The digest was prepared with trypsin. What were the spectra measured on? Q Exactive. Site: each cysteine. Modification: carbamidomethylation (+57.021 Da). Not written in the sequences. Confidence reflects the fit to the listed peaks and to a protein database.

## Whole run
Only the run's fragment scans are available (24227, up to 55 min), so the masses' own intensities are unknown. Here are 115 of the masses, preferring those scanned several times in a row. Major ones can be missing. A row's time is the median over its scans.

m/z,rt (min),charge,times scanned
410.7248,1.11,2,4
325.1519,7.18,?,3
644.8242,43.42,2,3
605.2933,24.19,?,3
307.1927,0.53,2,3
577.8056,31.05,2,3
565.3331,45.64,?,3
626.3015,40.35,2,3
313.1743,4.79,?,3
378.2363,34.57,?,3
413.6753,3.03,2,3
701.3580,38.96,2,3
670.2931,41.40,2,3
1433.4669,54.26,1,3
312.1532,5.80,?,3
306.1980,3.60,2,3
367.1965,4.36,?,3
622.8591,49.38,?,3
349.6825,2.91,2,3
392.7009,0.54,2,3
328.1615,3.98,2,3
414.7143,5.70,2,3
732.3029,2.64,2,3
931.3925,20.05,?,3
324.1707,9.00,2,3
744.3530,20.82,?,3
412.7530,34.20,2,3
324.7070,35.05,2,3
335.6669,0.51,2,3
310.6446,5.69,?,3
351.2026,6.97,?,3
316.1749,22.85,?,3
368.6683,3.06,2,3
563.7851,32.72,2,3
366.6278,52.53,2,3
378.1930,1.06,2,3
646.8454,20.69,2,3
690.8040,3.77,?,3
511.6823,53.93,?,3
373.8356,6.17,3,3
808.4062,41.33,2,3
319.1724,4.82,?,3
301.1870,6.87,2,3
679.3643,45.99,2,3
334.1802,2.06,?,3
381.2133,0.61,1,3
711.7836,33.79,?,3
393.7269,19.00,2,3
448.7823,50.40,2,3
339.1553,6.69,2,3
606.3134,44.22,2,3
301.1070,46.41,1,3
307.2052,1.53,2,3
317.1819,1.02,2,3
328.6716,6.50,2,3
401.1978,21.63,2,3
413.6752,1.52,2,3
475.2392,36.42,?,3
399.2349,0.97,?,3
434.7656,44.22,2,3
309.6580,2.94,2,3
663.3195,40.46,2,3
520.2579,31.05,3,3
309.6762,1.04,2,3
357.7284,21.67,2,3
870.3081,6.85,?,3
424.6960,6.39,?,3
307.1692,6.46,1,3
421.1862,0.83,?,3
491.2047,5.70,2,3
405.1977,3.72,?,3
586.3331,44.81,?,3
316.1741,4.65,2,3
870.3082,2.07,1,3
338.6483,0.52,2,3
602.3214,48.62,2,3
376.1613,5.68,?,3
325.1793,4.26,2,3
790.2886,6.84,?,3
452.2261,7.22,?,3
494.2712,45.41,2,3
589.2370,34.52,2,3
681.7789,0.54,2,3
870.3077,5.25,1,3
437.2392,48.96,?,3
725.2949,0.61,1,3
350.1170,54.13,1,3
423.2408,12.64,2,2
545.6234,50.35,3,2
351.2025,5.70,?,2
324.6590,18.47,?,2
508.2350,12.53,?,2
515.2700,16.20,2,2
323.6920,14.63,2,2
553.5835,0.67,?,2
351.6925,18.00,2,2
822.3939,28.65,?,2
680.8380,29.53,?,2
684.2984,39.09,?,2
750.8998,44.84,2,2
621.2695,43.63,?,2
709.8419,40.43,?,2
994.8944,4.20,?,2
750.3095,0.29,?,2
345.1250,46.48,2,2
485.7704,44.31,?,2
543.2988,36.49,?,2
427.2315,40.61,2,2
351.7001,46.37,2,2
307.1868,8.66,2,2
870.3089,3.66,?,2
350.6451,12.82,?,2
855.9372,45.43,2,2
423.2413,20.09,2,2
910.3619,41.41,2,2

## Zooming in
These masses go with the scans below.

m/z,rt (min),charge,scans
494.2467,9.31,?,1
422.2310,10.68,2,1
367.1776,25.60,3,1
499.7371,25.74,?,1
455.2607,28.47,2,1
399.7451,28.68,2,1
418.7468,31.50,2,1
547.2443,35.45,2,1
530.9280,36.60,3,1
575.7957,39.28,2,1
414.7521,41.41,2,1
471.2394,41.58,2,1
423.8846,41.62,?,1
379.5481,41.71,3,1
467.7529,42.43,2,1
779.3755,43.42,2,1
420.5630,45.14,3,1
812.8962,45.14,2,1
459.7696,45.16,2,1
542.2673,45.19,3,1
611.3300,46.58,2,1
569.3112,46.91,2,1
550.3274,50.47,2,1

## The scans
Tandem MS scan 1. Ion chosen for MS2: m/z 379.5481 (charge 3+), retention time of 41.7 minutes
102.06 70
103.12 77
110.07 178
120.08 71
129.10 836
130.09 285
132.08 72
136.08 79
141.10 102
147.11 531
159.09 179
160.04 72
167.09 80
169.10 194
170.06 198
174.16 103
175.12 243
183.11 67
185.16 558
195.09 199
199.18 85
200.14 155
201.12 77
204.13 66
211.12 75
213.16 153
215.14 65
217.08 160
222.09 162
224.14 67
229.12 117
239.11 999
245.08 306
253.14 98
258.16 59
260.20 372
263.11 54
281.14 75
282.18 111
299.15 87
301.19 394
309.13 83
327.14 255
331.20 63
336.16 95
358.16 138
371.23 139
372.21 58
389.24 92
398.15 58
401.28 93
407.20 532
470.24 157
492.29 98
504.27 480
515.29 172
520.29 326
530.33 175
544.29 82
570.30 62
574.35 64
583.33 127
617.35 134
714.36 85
Explained peaks:
102.06  imm E
110.07  imm H
129.10  y1-H2O
130.09  y1-NH3
147.11  y1
211.12  a2
239.11  b2
260.20  y2
282.18  internal PAL
336.16  b3
358.16  internal IDE
371.23  y3-H2O
372.21  y3-NH3
389.24  y3
407.20  b4
492.29  a5
504.27  y4
520.29  b5
617.35  y5
Leading candidate: THPALIDELK - 99%

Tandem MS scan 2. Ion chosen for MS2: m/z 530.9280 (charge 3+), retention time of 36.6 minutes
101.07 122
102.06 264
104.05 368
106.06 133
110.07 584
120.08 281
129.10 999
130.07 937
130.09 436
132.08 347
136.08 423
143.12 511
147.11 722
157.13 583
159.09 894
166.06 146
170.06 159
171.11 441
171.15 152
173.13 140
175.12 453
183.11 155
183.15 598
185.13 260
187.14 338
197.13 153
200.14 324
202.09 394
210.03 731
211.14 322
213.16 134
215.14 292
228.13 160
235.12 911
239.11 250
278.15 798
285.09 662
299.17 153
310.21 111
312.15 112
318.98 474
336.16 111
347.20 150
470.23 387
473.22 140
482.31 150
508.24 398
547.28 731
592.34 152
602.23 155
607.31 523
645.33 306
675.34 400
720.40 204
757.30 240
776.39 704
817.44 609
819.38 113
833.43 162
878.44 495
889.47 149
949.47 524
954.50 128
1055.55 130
Explained peaks:
102.06  imm E
104.05  imm M
110.07  imm H
129.10  y1-H2O
130.09  y1-NH3
147.11  y1
159.09  imm W
278.15  y2
310.21  internal PIV
336.16  internal PHT
473.22  internal PHTH
508.24  y4
607.31  y5
645.33  y11^2+
720.40  y6
817.44  y7
954.50  y8
1055.55  y9
Leading candidate: WDPHTHPIVTEMK - 99%

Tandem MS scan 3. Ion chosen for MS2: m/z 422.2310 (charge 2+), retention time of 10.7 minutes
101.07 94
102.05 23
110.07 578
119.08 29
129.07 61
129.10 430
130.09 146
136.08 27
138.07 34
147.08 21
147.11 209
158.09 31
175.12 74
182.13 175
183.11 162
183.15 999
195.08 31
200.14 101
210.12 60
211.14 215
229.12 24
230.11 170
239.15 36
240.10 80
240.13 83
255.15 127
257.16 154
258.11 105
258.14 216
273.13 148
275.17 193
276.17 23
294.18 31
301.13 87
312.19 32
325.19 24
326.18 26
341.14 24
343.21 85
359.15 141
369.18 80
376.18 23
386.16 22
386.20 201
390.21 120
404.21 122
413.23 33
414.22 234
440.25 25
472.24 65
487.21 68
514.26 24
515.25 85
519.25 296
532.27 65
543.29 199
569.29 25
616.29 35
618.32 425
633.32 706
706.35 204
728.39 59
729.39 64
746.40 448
Explained peaks:
101.07  imm Q
102.05  imm E
129.10  y1-H2O
130.09  y1-NH3
147.11  y1
183.15  a2
211.14  b2
230.11  internal TQ
240.10  internal QE-H2O
257.16  y2-H2O
258.11  internal QE
258.14  y2-NH3
275.17  y2
294.18  b3-H2O
312.19  b3
341.14  internal TQE-H2O
359.15  internal TQE
386.16  internal QEQ
386.20  y3-H2O
404.21  y3
413.23  p-H2O^2+
440.25  b4
487.21  internal TQEQ
514.26  y4-H2O
515.25  y4-NH3
532.27  y4
569.29  b5
616.29  y5-NH3
633.32  y5
728.39  y6-H2O
746.40  y6
Leading candidate: PLTQEQK - 99%

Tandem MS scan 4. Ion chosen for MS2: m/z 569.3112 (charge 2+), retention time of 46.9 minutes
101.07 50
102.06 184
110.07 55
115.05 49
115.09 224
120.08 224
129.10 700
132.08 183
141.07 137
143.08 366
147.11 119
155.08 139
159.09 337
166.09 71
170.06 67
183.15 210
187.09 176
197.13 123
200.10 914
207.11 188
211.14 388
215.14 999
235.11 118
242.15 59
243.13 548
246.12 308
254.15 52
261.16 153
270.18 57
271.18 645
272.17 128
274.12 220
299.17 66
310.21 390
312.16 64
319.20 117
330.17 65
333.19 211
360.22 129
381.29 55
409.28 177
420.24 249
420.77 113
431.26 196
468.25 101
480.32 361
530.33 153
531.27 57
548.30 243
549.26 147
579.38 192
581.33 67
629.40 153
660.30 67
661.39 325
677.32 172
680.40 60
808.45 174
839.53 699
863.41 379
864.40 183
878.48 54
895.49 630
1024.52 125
Explained peaks:
101.07  imm Q
102.06  imm E
120.08  imm F
129.10  y1-H2O
147.11  y1
215.14  a2
243.13  b2
312.16  b3-H2O
319.20  y3
330.17  b3
420.24  y4
531.27  y5-NH3
548.30  y5
661.39  y6
808.45  y7
895.49  y8
Leading candidate: LESFLQTATK - 99%
Probable second peptide in the scan: AAGVPLVVAVNK/2 at m/z 569.35, with b2 143.08, b3 200.10, y2 261.16, b4 299.17, y3 360.22, y4 431.26, y5 530.33, y6 629.40, y8 839.53

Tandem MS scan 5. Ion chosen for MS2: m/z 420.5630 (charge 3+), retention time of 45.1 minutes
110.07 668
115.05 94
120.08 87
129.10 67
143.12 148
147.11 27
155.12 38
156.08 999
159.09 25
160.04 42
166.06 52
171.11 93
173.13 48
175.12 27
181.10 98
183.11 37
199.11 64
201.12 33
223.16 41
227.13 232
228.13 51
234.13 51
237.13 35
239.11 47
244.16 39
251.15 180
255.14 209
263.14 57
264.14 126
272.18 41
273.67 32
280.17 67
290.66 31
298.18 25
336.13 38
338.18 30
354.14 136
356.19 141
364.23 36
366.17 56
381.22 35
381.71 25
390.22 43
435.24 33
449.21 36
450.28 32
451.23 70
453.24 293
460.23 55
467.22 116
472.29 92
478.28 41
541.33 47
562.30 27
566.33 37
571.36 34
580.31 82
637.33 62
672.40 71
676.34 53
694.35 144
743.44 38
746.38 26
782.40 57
Explained peaks:
110.07  imm H
115.05  b2
143.12  internal GL-CO
156.08  y1
171.11  internal GL
173.13  internal TV-CO
181.10  internal PT-H2O
183.11  internal TV-H2O
199.11  internal PT
201.12  internal TV
223.16  internal LH-CO
227.13  y4^2+
228.13  b3
237.13  y2-H2O
239.11  internal HT
251.15  internal LH
255.14  y2
280.17  internal PTV-H2O
298.18  internal PTV
336.13  internal HTD-H2O
338.18  y3-H2O
354.14  internal HTD
356.19  y3
364.23  internal LLH
435.24  y4-H2O
450.28  a5
451.23  y8-H2O^2+
453.24  y4
460.23  y8^2+
467.22  internal LHTD
478.28  b5
566.33  y5
676.34  b7-H2O
694.35  b7
782.40  y7
Leading candidate: GGLLHTDLPTVH - 99%

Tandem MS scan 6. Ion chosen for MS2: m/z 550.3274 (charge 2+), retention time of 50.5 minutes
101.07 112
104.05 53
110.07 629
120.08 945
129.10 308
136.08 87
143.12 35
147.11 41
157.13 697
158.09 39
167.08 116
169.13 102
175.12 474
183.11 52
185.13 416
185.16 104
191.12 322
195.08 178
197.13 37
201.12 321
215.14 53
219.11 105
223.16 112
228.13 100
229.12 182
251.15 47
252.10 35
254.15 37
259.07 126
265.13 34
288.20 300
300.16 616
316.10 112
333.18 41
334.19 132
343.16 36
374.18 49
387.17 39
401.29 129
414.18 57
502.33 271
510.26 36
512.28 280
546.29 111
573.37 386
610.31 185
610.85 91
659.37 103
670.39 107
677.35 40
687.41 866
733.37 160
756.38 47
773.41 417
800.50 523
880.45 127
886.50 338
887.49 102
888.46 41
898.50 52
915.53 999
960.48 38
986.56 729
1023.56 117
Explained peaks:
157.13  a2
158.09  y1-NH3
175.12  y1
185.13  b2
197.13  internal TL-H2O
201.12  internal DL-CO
215.14  internal TL
228.13  internal LN
229.12  internal DL
288.20  y2
300.16  b3
343.16  internal DLN
401.29  y3
502.33  y4
510.26  b5-NH3
573.37  y5
670.39  y6-NH3
687.41  y6
800.50  y7
898.50  y8-NH3
915.53  y8
986.56  y9
Leading candidate: IADLNATLIR - 99%

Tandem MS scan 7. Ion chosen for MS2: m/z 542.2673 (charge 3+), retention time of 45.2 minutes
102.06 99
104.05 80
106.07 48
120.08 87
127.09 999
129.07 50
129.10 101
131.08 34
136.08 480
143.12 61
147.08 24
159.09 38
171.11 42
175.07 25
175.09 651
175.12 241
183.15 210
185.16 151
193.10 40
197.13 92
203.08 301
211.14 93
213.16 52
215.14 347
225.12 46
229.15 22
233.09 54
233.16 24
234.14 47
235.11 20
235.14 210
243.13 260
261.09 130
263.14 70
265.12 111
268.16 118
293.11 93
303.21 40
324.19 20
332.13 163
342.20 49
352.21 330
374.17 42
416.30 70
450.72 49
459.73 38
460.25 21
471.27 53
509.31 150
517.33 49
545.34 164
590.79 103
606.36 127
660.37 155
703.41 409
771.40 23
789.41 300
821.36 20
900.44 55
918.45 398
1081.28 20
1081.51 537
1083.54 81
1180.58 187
Explained peaks:
102.06  imm E
104.05  imm M
136.08  imm Y
175.09  a2
175.12  y1
185.16  internal IV-CO
203.08  b2
213.16  internal IV
215.14  internal EI-CO
225.12  internal EI-H2O
233.09  internal ME-CO
235.14  internal VY-CO
243.13  internal EI
261.09  internal ME
263.14  internal VY
265.12  internal YE-CO
293.11  internal YE
303.21  y2
324.19  internal EIV-H2O
332.13  b3
342.20  internal EIV
374.17  internal MEI
416.30  y3
450.72  y7-H2O^2+
459.73  y7^2+
545.34  y4
590.79  y9^2+
660.37  y5
771.40  y6-H2O
789.41  y6
900.44  y7-H2O
918.45  y7
1081.51  y8
1180.58  y9
Leading candidate: AMEIVYEEDELKR - 99%

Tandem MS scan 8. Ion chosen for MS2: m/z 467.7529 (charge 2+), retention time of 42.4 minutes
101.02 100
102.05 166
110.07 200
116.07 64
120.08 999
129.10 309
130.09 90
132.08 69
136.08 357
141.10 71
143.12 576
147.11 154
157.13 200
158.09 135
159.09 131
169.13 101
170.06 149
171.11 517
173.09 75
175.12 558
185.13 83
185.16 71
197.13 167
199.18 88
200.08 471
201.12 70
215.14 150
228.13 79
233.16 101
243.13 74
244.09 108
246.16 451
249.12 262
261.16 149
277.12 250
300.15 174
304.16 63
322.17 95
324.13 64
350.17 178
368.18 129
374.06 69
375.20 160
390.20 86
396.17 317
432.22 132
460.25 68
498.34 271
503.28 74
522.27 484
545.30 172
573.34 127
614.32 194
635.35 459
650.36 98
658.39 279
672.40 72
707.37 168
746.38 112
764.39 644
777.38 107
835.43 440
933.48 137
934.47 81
Explained peaks:
102.05  imm E
120.08  imm F
158.09  y1-NH3
175.12  y1
249.12  a2
277.12  b2
304.16  y2
390.20  b3
432.22  y4
503.28  b4
545.30  y5
658.39  y6
Leading candidate: FEIIAGER - 95%

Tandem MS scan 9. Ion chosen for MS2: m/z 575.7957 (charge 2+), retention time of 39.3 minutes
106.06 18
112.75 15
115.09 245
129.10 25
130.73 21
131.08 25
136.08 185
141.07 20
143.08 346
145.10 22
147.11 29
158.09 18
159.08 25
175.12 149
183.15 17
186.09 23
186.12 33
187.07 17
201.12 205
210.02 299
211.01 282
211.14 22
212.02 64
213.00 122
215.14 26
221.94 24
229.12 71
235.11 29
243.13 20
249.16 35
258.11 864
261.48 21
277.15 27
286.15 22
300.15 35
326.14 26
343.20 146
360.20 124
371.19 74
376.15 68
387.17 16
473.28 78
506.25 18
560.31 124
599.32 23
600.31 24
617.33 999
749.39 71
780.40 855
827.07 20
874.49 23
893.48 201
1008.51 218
Explained peaks:
115.09  a2
136.08  imm Y
143.08  b2
158.09  y1-NH3
159.08  internal AD-CO
175.12  y1
186.09  internal GQ
187.07  internal AD
201.12  internal SL
229.12  internal DL
249.16  internal LY-CO
258.11  b3
277.15  internal LY
286.15  y2-NH3
300.15  internal ADL
343.20  a4
360.20  y3
371.19  b4
473.28  y4
560.31  y5
599.32  y6-H2O
600.31  y6-NH3
617.33  y6
780.40  y7
893.48  y8
1008.51  y9
Leading candidate: AADLYGSLGQR - 99%

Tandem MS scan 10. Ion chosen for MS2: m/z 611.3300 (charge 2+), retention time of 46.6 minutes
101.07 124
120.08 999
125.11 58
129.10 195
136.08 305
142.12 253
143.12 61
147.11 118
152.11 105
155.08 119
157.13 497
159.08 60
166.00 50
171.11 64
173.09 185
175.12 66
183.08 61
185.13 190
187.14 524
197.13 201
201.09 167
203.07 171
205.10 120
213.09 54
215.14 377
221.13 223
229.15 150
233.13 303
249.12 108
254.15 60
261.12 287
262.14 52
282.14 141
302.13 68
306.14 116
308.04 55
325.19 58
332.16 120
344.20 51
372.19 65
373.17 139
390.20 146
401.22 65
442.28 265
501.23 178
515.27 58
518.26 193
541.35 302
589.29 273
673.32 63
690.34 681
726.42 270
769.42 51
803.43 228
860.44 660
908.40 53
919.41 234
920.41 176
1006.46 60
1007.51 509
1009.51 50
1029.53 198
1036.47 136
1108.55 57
Explained peaks:
101.07  imm Q
120.08  imm F
129.10  y1-H2O
143.12  internal GL-CO
147.11  y1
155.08  internal TA-H2O
171.11  internal GL
173.09  internal TA
187.14  a2
197.13  b2-H2O
205.10  internal FG
215.14  b2
221.13  internal TF-CO
249.12  internal TF
262.14  y2
306.14  internal TFG
344.20  b3-H2O
372.19  y3-H2O
373.17  y3-NH3
390.20  y3
401.22  b4-H2O
501.23  y4-NH3
518.26  y4
589.29  y5
673.32  y6-NH3
690.34  y6
803.43  y7
860.44  y8
1007.51  y9
1108.55  y10
Leading candidate: LTFGLTAQQDK - 90%

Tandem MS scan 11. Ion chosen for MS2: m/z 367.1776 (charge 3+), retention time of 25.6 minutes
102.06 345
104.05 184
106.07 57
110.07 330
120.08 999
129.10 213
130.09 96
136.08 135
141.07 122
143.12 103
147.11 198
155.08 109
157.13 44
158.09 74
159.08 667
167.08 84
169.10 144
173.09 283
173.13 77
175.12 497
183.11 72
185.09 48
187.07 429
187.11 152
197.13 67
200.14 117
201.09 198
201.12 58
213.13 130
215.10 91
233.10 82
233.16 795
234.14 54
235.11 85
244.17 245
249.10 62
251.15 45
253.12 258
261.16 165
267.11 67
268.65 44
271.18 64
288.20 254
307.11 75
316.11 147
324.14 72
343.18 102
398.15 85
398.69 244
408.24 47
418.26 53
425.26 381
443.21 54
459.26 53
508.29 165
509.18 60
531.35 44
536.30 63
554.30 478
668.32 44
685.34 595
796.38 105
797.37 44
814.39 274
Explained peaks:
102.06  imm E
104.05  imm M
110.07  imm H
158.09  y1-NH3
175.12  y1
187.11  a2
213.13  y3^2+
215.10  b2
268.65  y4-H2O^2+
271.18  y2-NH3
288.20  y2
316.11  internal DAE
343.18  y5^2+
398.15  internal MEH
398.69  y6-H2O^2+
408.24  y3-NH3
425.26  y3
443.21  y7^2+
536.30  y4-H2O
554.30  y4
668.32  y5-NH3
685.34  y5
796.38  y6-H2O
797.37  y6-NH3
814.39  y6
Leading candidate: VDAEMEHLR - 99%

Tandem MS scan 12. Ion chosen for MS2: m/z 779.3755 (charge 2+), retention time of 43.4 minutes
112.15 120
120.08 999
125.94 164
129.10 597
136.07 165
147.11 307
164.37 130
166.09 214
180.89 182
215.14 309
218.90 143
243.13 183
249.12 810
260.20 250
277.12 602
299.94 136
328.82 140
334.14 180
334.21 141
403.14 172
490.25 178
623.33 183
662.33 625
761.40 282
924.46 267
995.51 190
Explained peaks:
120.08  imm F
129.10  y1-H2O
136.07  imm Y
147.11  y1
249.12  a2
260.20  y2
277.12  b2
334.14  b3
403.14  internal ATDD
490.25  y4
662.33  y6
761.40  y7
924.46  y8
995.51  y9
Leading candidate: FEGTQAYVATDDLK - 99%

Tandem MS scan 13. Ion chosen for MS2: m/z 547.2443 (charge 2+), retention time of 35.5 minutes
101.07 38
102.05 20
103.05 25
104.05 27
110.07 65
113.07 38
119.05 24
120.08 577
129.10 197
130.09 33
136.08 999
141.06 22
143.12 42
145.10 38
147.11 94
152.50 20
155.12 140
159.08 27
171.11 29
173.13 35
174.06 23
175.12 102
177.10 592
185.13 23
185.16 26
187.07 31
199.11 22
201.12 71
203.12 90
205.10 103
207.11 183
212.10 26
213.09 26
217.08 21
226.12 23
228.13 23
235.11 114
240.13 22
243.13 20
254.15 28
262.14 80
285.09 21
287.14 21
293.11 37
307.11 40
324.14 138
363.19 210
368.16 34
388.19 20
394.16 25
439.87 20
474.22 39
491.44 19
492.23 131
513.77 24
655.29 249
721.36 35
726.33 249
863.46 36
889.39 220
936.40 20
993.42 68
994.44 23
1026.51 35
Explained peaks:
102.05  imm E
120.08  imm F
129.10  y1-H2O
130.09  y1-NH3
136.08  imm Y
147.11  y1
177.10  a2
205.10  b2
207.11  internal YA-CO
217.08  internal TD
235.11  internal YA
262.14  y2
293.11  internal YE
363.19  y3
368.16  b3
394.16  internal YET
474.22  y4-H2O
492.23  y4
655.29  y5
726.33  y6
889.39  y7
Leading candidate: GFYAYETDK - 99%

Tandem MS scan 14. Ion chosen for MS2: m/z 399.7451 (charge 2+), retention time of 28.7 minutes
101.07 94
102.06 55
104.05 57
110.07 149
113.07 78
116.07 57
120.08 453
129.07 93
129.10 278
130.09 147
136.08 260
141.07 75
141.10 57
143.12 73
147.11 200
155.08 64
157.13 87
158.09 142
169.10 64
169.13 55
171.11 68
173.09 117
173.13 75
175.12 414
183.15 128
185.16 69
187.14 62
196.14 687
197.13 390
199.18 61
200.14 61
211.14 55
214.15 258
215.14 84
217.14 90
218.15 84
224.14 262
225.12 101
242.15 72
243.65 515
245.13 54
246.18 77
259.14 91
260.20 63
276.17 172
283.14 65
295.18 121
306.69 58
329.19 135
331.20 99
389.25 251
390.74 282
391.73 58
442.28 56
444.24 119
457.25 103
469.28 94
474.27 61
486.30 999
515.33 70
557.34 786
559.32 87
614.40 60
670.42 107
Explained peaks:
101.07  a1
141.10  internal AP-CO
158.09  y1-NH3
169.10  internal AP
175.12  y1
183.15  internal PL-CO
187.14  internal LT-CO
197.13  internal LT-H2O
211.14  internal PL
214.15  a2
215.14  internal LT
224.14  b2-H2O
225.12  b2-NH3
242.15  b2
243.65  y4^2+
259.14  y2-NH3
276.17  y2
295.18  b3-H2O
389.25  y3
390.74  p-H2O^2+
469.28  y4-NH3
486.30  y4
557.34  y5
670.42  y6
Leading candidate: QLAPLTR - 98%

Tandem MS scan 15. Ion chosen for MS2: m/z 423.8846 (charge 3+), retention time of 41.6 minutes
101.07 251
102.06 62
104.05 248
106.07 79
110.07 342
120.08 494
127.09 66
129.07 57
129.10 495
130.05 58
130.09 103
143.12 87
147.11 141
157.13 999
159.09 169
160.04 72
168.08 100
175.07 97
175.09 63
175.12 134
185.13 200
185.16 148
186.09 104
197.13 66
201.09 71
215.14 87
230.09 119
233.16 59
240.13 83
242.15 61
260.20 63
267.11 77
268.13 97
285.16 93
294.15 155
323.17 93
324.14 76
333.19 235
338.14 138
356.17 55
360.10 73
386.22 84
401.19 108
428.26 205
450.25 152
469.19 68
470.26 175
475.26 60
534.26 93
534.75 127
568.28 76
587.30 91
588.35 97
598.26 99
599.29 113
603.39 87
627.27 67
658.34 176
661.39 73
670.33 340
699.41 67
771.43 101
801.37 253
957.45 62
Explained peaks:
101.07  imm Q
102.06  imm E
104.05  imm M
110.07  imm H
129.10  y1-H2O
130.09  y1-NH3
147.11  y1
157.13  a2
159.09  imm W
185.13  b2
186.09  internal QG
201.09  internal AE
242.15  internal LQ
267.11  internal EH
324.14  internal HW
333.19  y2
338.14  internal AEH
401.19  y6^2+
469.19  internal MAEH
534.26  y9-H2O^2+
534.75  y9-NH3^2+
599.29  y4
670.33  y5
801.37  y6
957.45  y8
Leading candidate: ALQGVMAEHWK - 99%

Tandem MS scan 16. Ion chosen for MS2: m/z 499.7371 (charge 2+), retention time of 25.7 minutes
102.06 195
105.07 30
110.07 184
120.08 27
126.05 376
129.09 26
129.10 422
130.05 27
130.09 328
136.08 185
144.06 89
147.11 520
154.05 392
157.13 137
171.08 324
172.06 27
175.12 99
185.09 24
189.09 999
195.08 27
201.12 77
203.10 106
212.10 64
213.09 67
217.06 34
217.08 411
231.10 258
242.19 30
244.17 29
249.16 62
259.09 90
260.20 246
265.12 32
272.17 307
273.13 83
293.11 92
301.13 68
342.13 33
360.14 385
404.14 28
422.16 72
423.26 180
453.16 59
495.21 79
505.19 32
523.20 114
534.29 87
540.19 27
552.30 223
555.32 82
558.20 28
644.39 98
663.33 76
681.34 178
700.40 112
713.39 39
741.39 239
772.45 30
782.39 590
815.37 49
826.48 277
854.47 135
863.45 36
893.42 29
Explained peaks:
102.06  imm E
129.10  y1-H2O
130.09  y1-NH3
136.08  imm Y
147.11  y1
189.09  a2
203.10  internal ET-CO
213.09  internal ET-H2O
217.08  b2
231.10  internal ET
242.19  y2-H2O
259.09  internal EE
260.20  y2
265.12  internal EY-CO
293.11  internal EY
342.13  internal ETE-H2O
360.14  internal ETE
404.14  internal EEY-H2O
422.16  internal EEY
423.26  y3
523.20  internal TEEY
534.29  y4-H2O
552.30  y4
558.20  b5-H2O
663.33  y5-H2O
681.34  y5
782.39  y6
893.42  y7-H2O
Leading candidate: SETEEYLK - 99%

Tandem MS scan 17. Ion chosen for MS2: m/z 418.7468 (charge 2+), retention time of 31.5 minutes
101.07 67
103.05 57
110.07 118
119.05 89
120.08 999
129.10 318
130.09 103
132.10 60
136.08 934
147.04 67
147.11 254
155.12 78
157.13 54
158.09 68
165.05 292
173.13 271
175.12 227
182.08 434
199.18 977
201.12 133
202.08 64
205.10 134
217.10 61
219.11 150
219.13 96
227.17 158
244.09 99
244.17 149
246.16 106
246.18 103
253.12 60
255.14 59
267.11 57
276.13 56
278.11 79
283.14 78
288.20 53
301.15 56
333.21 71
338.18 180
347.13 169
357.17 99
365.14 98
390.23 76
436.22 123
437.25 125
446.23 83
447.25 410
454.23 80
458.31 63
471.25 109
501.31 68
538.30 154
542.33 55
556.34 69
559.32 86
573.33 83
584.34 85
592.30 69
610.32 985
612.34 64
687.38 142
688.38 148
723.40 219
Explained peaks:
129.10  y1-H2O
130.09  y1-NH3
136.08  imm Y
147.11  y1
199.18  a2
202.08  internal GGS
227.17  b2
246.18  y2
278.11  internal YGG
301.15  internal GGSV
333.21  y3
365.14  internal YGGS
390.23  b3
447.25  b4
592.30  y6-H2O
610.32  y6
723.40  y7
Leading candidate: LLYGGSVK - 99%
Probable second peptide in the scan: FGALAEAR/2 at m/z 417.73, with y1 175.12, b2 205.10, y2 246.16, b3 276.13, y4 446.23, y5 559.32, y7 687.38

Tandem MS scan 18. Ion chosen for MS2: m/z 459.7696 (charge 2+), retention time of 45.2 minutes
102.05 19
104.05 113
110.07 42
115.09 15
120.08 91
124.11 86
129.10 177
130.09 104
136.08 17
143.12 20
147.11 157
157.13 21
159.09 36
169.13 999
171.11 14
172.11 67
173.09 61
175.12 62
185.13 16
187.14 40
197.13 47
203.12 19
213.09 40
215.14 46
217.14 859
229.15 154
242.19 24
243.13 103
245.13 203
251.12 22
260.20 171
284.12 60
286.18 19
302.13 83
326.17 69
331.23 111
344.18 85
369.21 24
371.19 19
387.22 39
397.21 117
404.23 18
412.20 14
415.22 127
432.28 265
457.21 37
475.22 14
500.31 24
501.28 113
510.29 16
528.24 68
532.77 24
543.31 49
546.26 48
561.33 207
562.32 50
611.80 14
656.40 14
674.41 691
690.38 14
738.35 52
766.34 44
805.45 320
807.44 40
Explained peaks:
102.05  imm E
104.05  imm M
129.10  y1-H2O
130.09  y1-NH3
147.11  y1
157.13  internal AL-CO
173.09  internal TA
185.13  internal AL
215.14  internal IE-CO
217.14  a2
242.19  y2-H2O
243.13  internal IE
245.13  b2
260.20  y2
284.12  internal ETA-H2O
286.18  internal TAL
302.13  internal ETA
326.17  internal IET-H2O
331.23  y3
344.18  internal IET
415.22  internal IETA
432.28  y4
475.22  internal MIET
543.31  y5-H2O
561.33  y5
656.40  y6-H2O
674.41  y6
805.45  y7
Leading candidate: IMIETALK - 99%

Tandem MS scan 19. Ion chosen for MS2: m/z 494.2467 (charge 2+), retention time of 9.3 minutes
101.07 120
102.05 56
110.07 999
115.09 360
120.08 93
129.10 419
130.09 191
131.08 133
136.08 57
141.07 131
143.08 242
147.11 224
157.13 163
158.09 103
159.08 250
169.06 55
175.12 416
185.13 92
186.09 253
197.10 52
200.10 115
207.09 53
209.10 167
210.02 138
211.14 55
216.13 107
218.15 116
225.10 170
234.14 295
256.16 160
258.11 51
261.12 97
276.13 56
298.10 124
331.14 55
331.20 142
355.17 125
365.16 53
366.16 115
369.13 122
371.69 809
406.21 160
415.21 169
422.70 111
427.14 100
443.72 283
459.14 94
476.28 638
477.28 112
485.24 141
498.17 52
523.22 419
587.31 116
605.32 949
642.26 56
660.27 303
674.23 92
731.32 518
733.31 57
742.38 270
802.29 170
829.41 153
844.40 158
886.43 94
Explained peaks:
102.05  imm E
110.07  imm H
131.08  a2
141.07  b2-H2O
158.09  y1-NH3
159.08  b2
175.12  y1
197.10  internal SH-CO
207.09  internal SH-H2O
225.10  internal SH
365.16  b4-H2O
371.69  y6^2+
406.21  y7-H2O^2+
415.21  y7^2+
443.72  y8^2+
476.28  y4
485.24  p-H2O^2+
587.31  y5-H2O
605.32  y5
742.38  y6
829.41  y7
886.43  y8
Leading candidate: TGSHESTIR - 99%

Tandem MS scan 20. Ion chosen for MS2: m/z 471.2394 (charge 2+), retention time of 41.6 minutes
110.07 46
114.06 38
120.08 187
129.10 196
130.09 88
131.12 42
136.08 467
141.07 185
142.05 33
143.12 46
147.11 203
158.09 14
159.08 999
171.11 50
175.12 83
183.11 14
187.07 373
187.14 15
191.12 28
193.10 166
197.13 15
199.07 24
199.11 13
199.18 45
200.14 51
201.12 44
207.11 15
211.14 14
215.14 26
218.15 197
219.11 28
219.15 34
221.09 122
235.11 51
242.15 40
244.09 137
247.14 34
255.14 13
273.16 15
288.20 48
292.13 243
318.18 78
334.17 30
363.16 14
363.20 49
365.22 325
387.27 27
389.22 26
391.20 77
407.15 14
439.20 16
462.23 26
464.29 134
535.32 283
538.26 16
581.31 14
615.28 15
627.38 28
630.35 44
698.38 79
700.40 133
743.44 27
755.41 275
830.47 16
Explained peaks:
120.08  imm F
129.10  y1-H2O
130.09  y1-NH3
136.08  imm Y
143.12  internal AV-CO
147.11  y1
159.08  a2
171.11  internal AV
187.07  b2
191.12  internal FA-CO
193.10  internal GY-CO
200.14  y2-H2O
201.12  y2-NH3
207.11  internal YA-CO
218.15  y2
219.11  internal FA
219.15  internal VF-CO
221.09  internal GY
235.11  internal YA
244.09  b3
247.14  internal VF
292.13  internal AGY
318.18  internal AVF
334.17  internal YAV
365.22  y3
389.22  internal AVFA
391.20  internal GYAV
407.15  b4
462.23  p-H2O^2+
464.29  y4
535.32  y5
698.38  y6
755.41  y7
Leading candidate: DAGYAVFAK - 99%

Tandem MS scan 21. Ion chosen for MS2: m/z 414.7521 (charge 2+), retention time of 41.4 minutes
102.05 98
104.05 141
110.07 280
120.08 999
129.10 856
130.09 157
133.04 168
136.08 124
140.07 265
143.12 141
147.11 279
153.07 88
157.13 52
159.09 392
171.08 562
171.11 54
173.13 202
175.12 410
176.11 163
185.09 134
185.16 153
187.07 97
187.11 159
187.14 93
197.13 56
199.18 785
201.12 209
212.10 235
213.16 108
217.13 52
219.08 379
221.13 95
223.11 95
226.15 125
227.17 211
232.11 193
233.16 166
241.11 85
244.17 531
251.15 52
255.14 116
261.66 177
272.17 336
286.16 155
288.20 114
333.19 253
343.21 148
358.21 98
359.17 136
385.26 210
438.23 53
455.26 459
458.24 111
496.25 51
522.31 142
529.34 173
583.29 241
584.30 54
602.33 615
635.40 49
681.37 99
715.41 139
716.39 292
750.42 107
Explained peaks:
120.08  imm F
129.10  y1-H2O
130.09  y1-NH3
147.11  y1
199.18  a2
226.15  y2-H2O
227.17  b2
244.17  y2
358.21  y3
359.17  internal FPN
438.23  y4-NH3
455.26  y4
602.33  y5
715.41  y6
Leading candidate: IIFPNPK - 99%

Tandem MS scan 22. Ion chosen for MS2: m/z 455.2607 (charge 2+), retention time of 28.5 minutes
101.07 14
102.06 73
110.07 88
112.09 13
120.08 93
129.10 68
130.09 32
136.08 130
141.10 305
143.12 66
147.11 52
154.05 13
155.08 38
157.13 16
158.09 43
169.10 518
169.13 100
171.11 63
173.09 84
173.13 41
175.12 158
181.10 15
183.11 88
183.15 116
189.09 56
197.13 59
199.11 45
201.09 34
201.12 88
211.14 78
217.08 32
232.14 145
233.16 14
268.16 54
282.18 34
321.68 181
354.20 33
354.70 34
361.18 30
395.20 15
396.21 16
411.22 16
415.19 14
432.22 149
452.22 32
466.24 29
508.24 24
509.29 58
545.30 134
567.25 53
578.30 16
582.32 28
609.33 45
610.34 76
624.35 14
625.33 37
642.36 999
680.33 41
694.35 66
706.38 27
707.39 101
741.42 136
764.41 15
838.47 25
Explained peaks:
102.06  imm E
112.09  imm R-NH3
141.10  a2
158.09  y1-NH3
169.10  b2
169.13  internal PV-CO
173.09  internal AE-CO
175.12  y1
183.15  internal PL-CO
197.13  internal PV
201.09  internal AE
211.14  internal PL
232.14  y2
268.16  b3
282.18  internal PLA
321.68  y6^2+
361.18  y3
411.22  internal PLAE
415.19  y4-NH3
432.22  y4
545.30  y5
624.35  y6-H2O
625.33  y6-NH3
642.36  y6
741.42  y7
838.47  y8
Leading candidate: APVPLAEGR - 99%

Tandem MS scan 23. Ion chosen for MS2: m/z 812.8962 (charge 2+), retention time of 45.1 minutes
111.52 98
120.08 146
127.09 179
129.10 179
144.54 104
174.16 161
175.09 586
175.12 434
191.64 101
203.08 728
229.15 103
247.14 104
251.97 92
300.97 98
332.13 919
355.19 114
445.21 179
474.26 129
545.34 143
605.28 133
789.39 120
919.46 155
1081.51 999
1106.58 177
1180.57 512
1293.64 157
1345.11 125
Same neutral mass as scan 7, in a different charge state and at about the same time. Shared peaks include that scan's b2, b3, y1, y4, y8 and y9.
Explained peaks:
175.09  a2
175.12  y1
203.08  b2
332.13  b3
445.21  b4
545.34  y4
1081.51  y8
1180.57  y9
Leading candidate: AMEIVYEEDELKR - 99%

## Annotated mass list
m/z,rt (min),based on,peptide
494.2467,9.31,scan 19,TGSHESTIR
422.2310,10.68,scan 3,PLTQEQK
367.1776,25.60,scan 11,VDAEMEHLR
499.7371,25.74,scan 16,SETEEYLK
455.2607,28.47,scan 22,APVPLAEGR
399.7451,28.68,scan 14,QLAPLTR
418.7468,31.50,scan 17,LLYGGSVK
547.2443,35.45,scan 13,GFYAYETDK
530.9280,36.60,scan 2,WDPHTHPIVTEMK
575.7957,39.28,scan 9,AADLYGSLGQR
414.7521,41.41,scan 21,IIFPNPK
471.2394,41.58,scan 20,DAGYAVFAK
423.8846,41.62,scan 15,ALQGVMAEHWK
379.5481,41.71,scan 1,THPALIDELK
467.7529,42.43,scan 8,FEIIAGER
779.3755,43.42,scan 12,FEGTQAYVATDDLK
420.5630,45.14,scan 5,GGLLHTDLPTVH
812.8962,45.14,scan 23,AMEIVYEEDELKR
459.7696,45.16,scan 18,IMIETALK
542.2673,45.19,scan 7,AMEIVYEEDELKR
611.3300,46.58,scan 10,LTFGLTAQQDK
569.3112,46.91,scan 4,LESFLQTATK
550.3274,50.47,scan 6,IADLNATLIR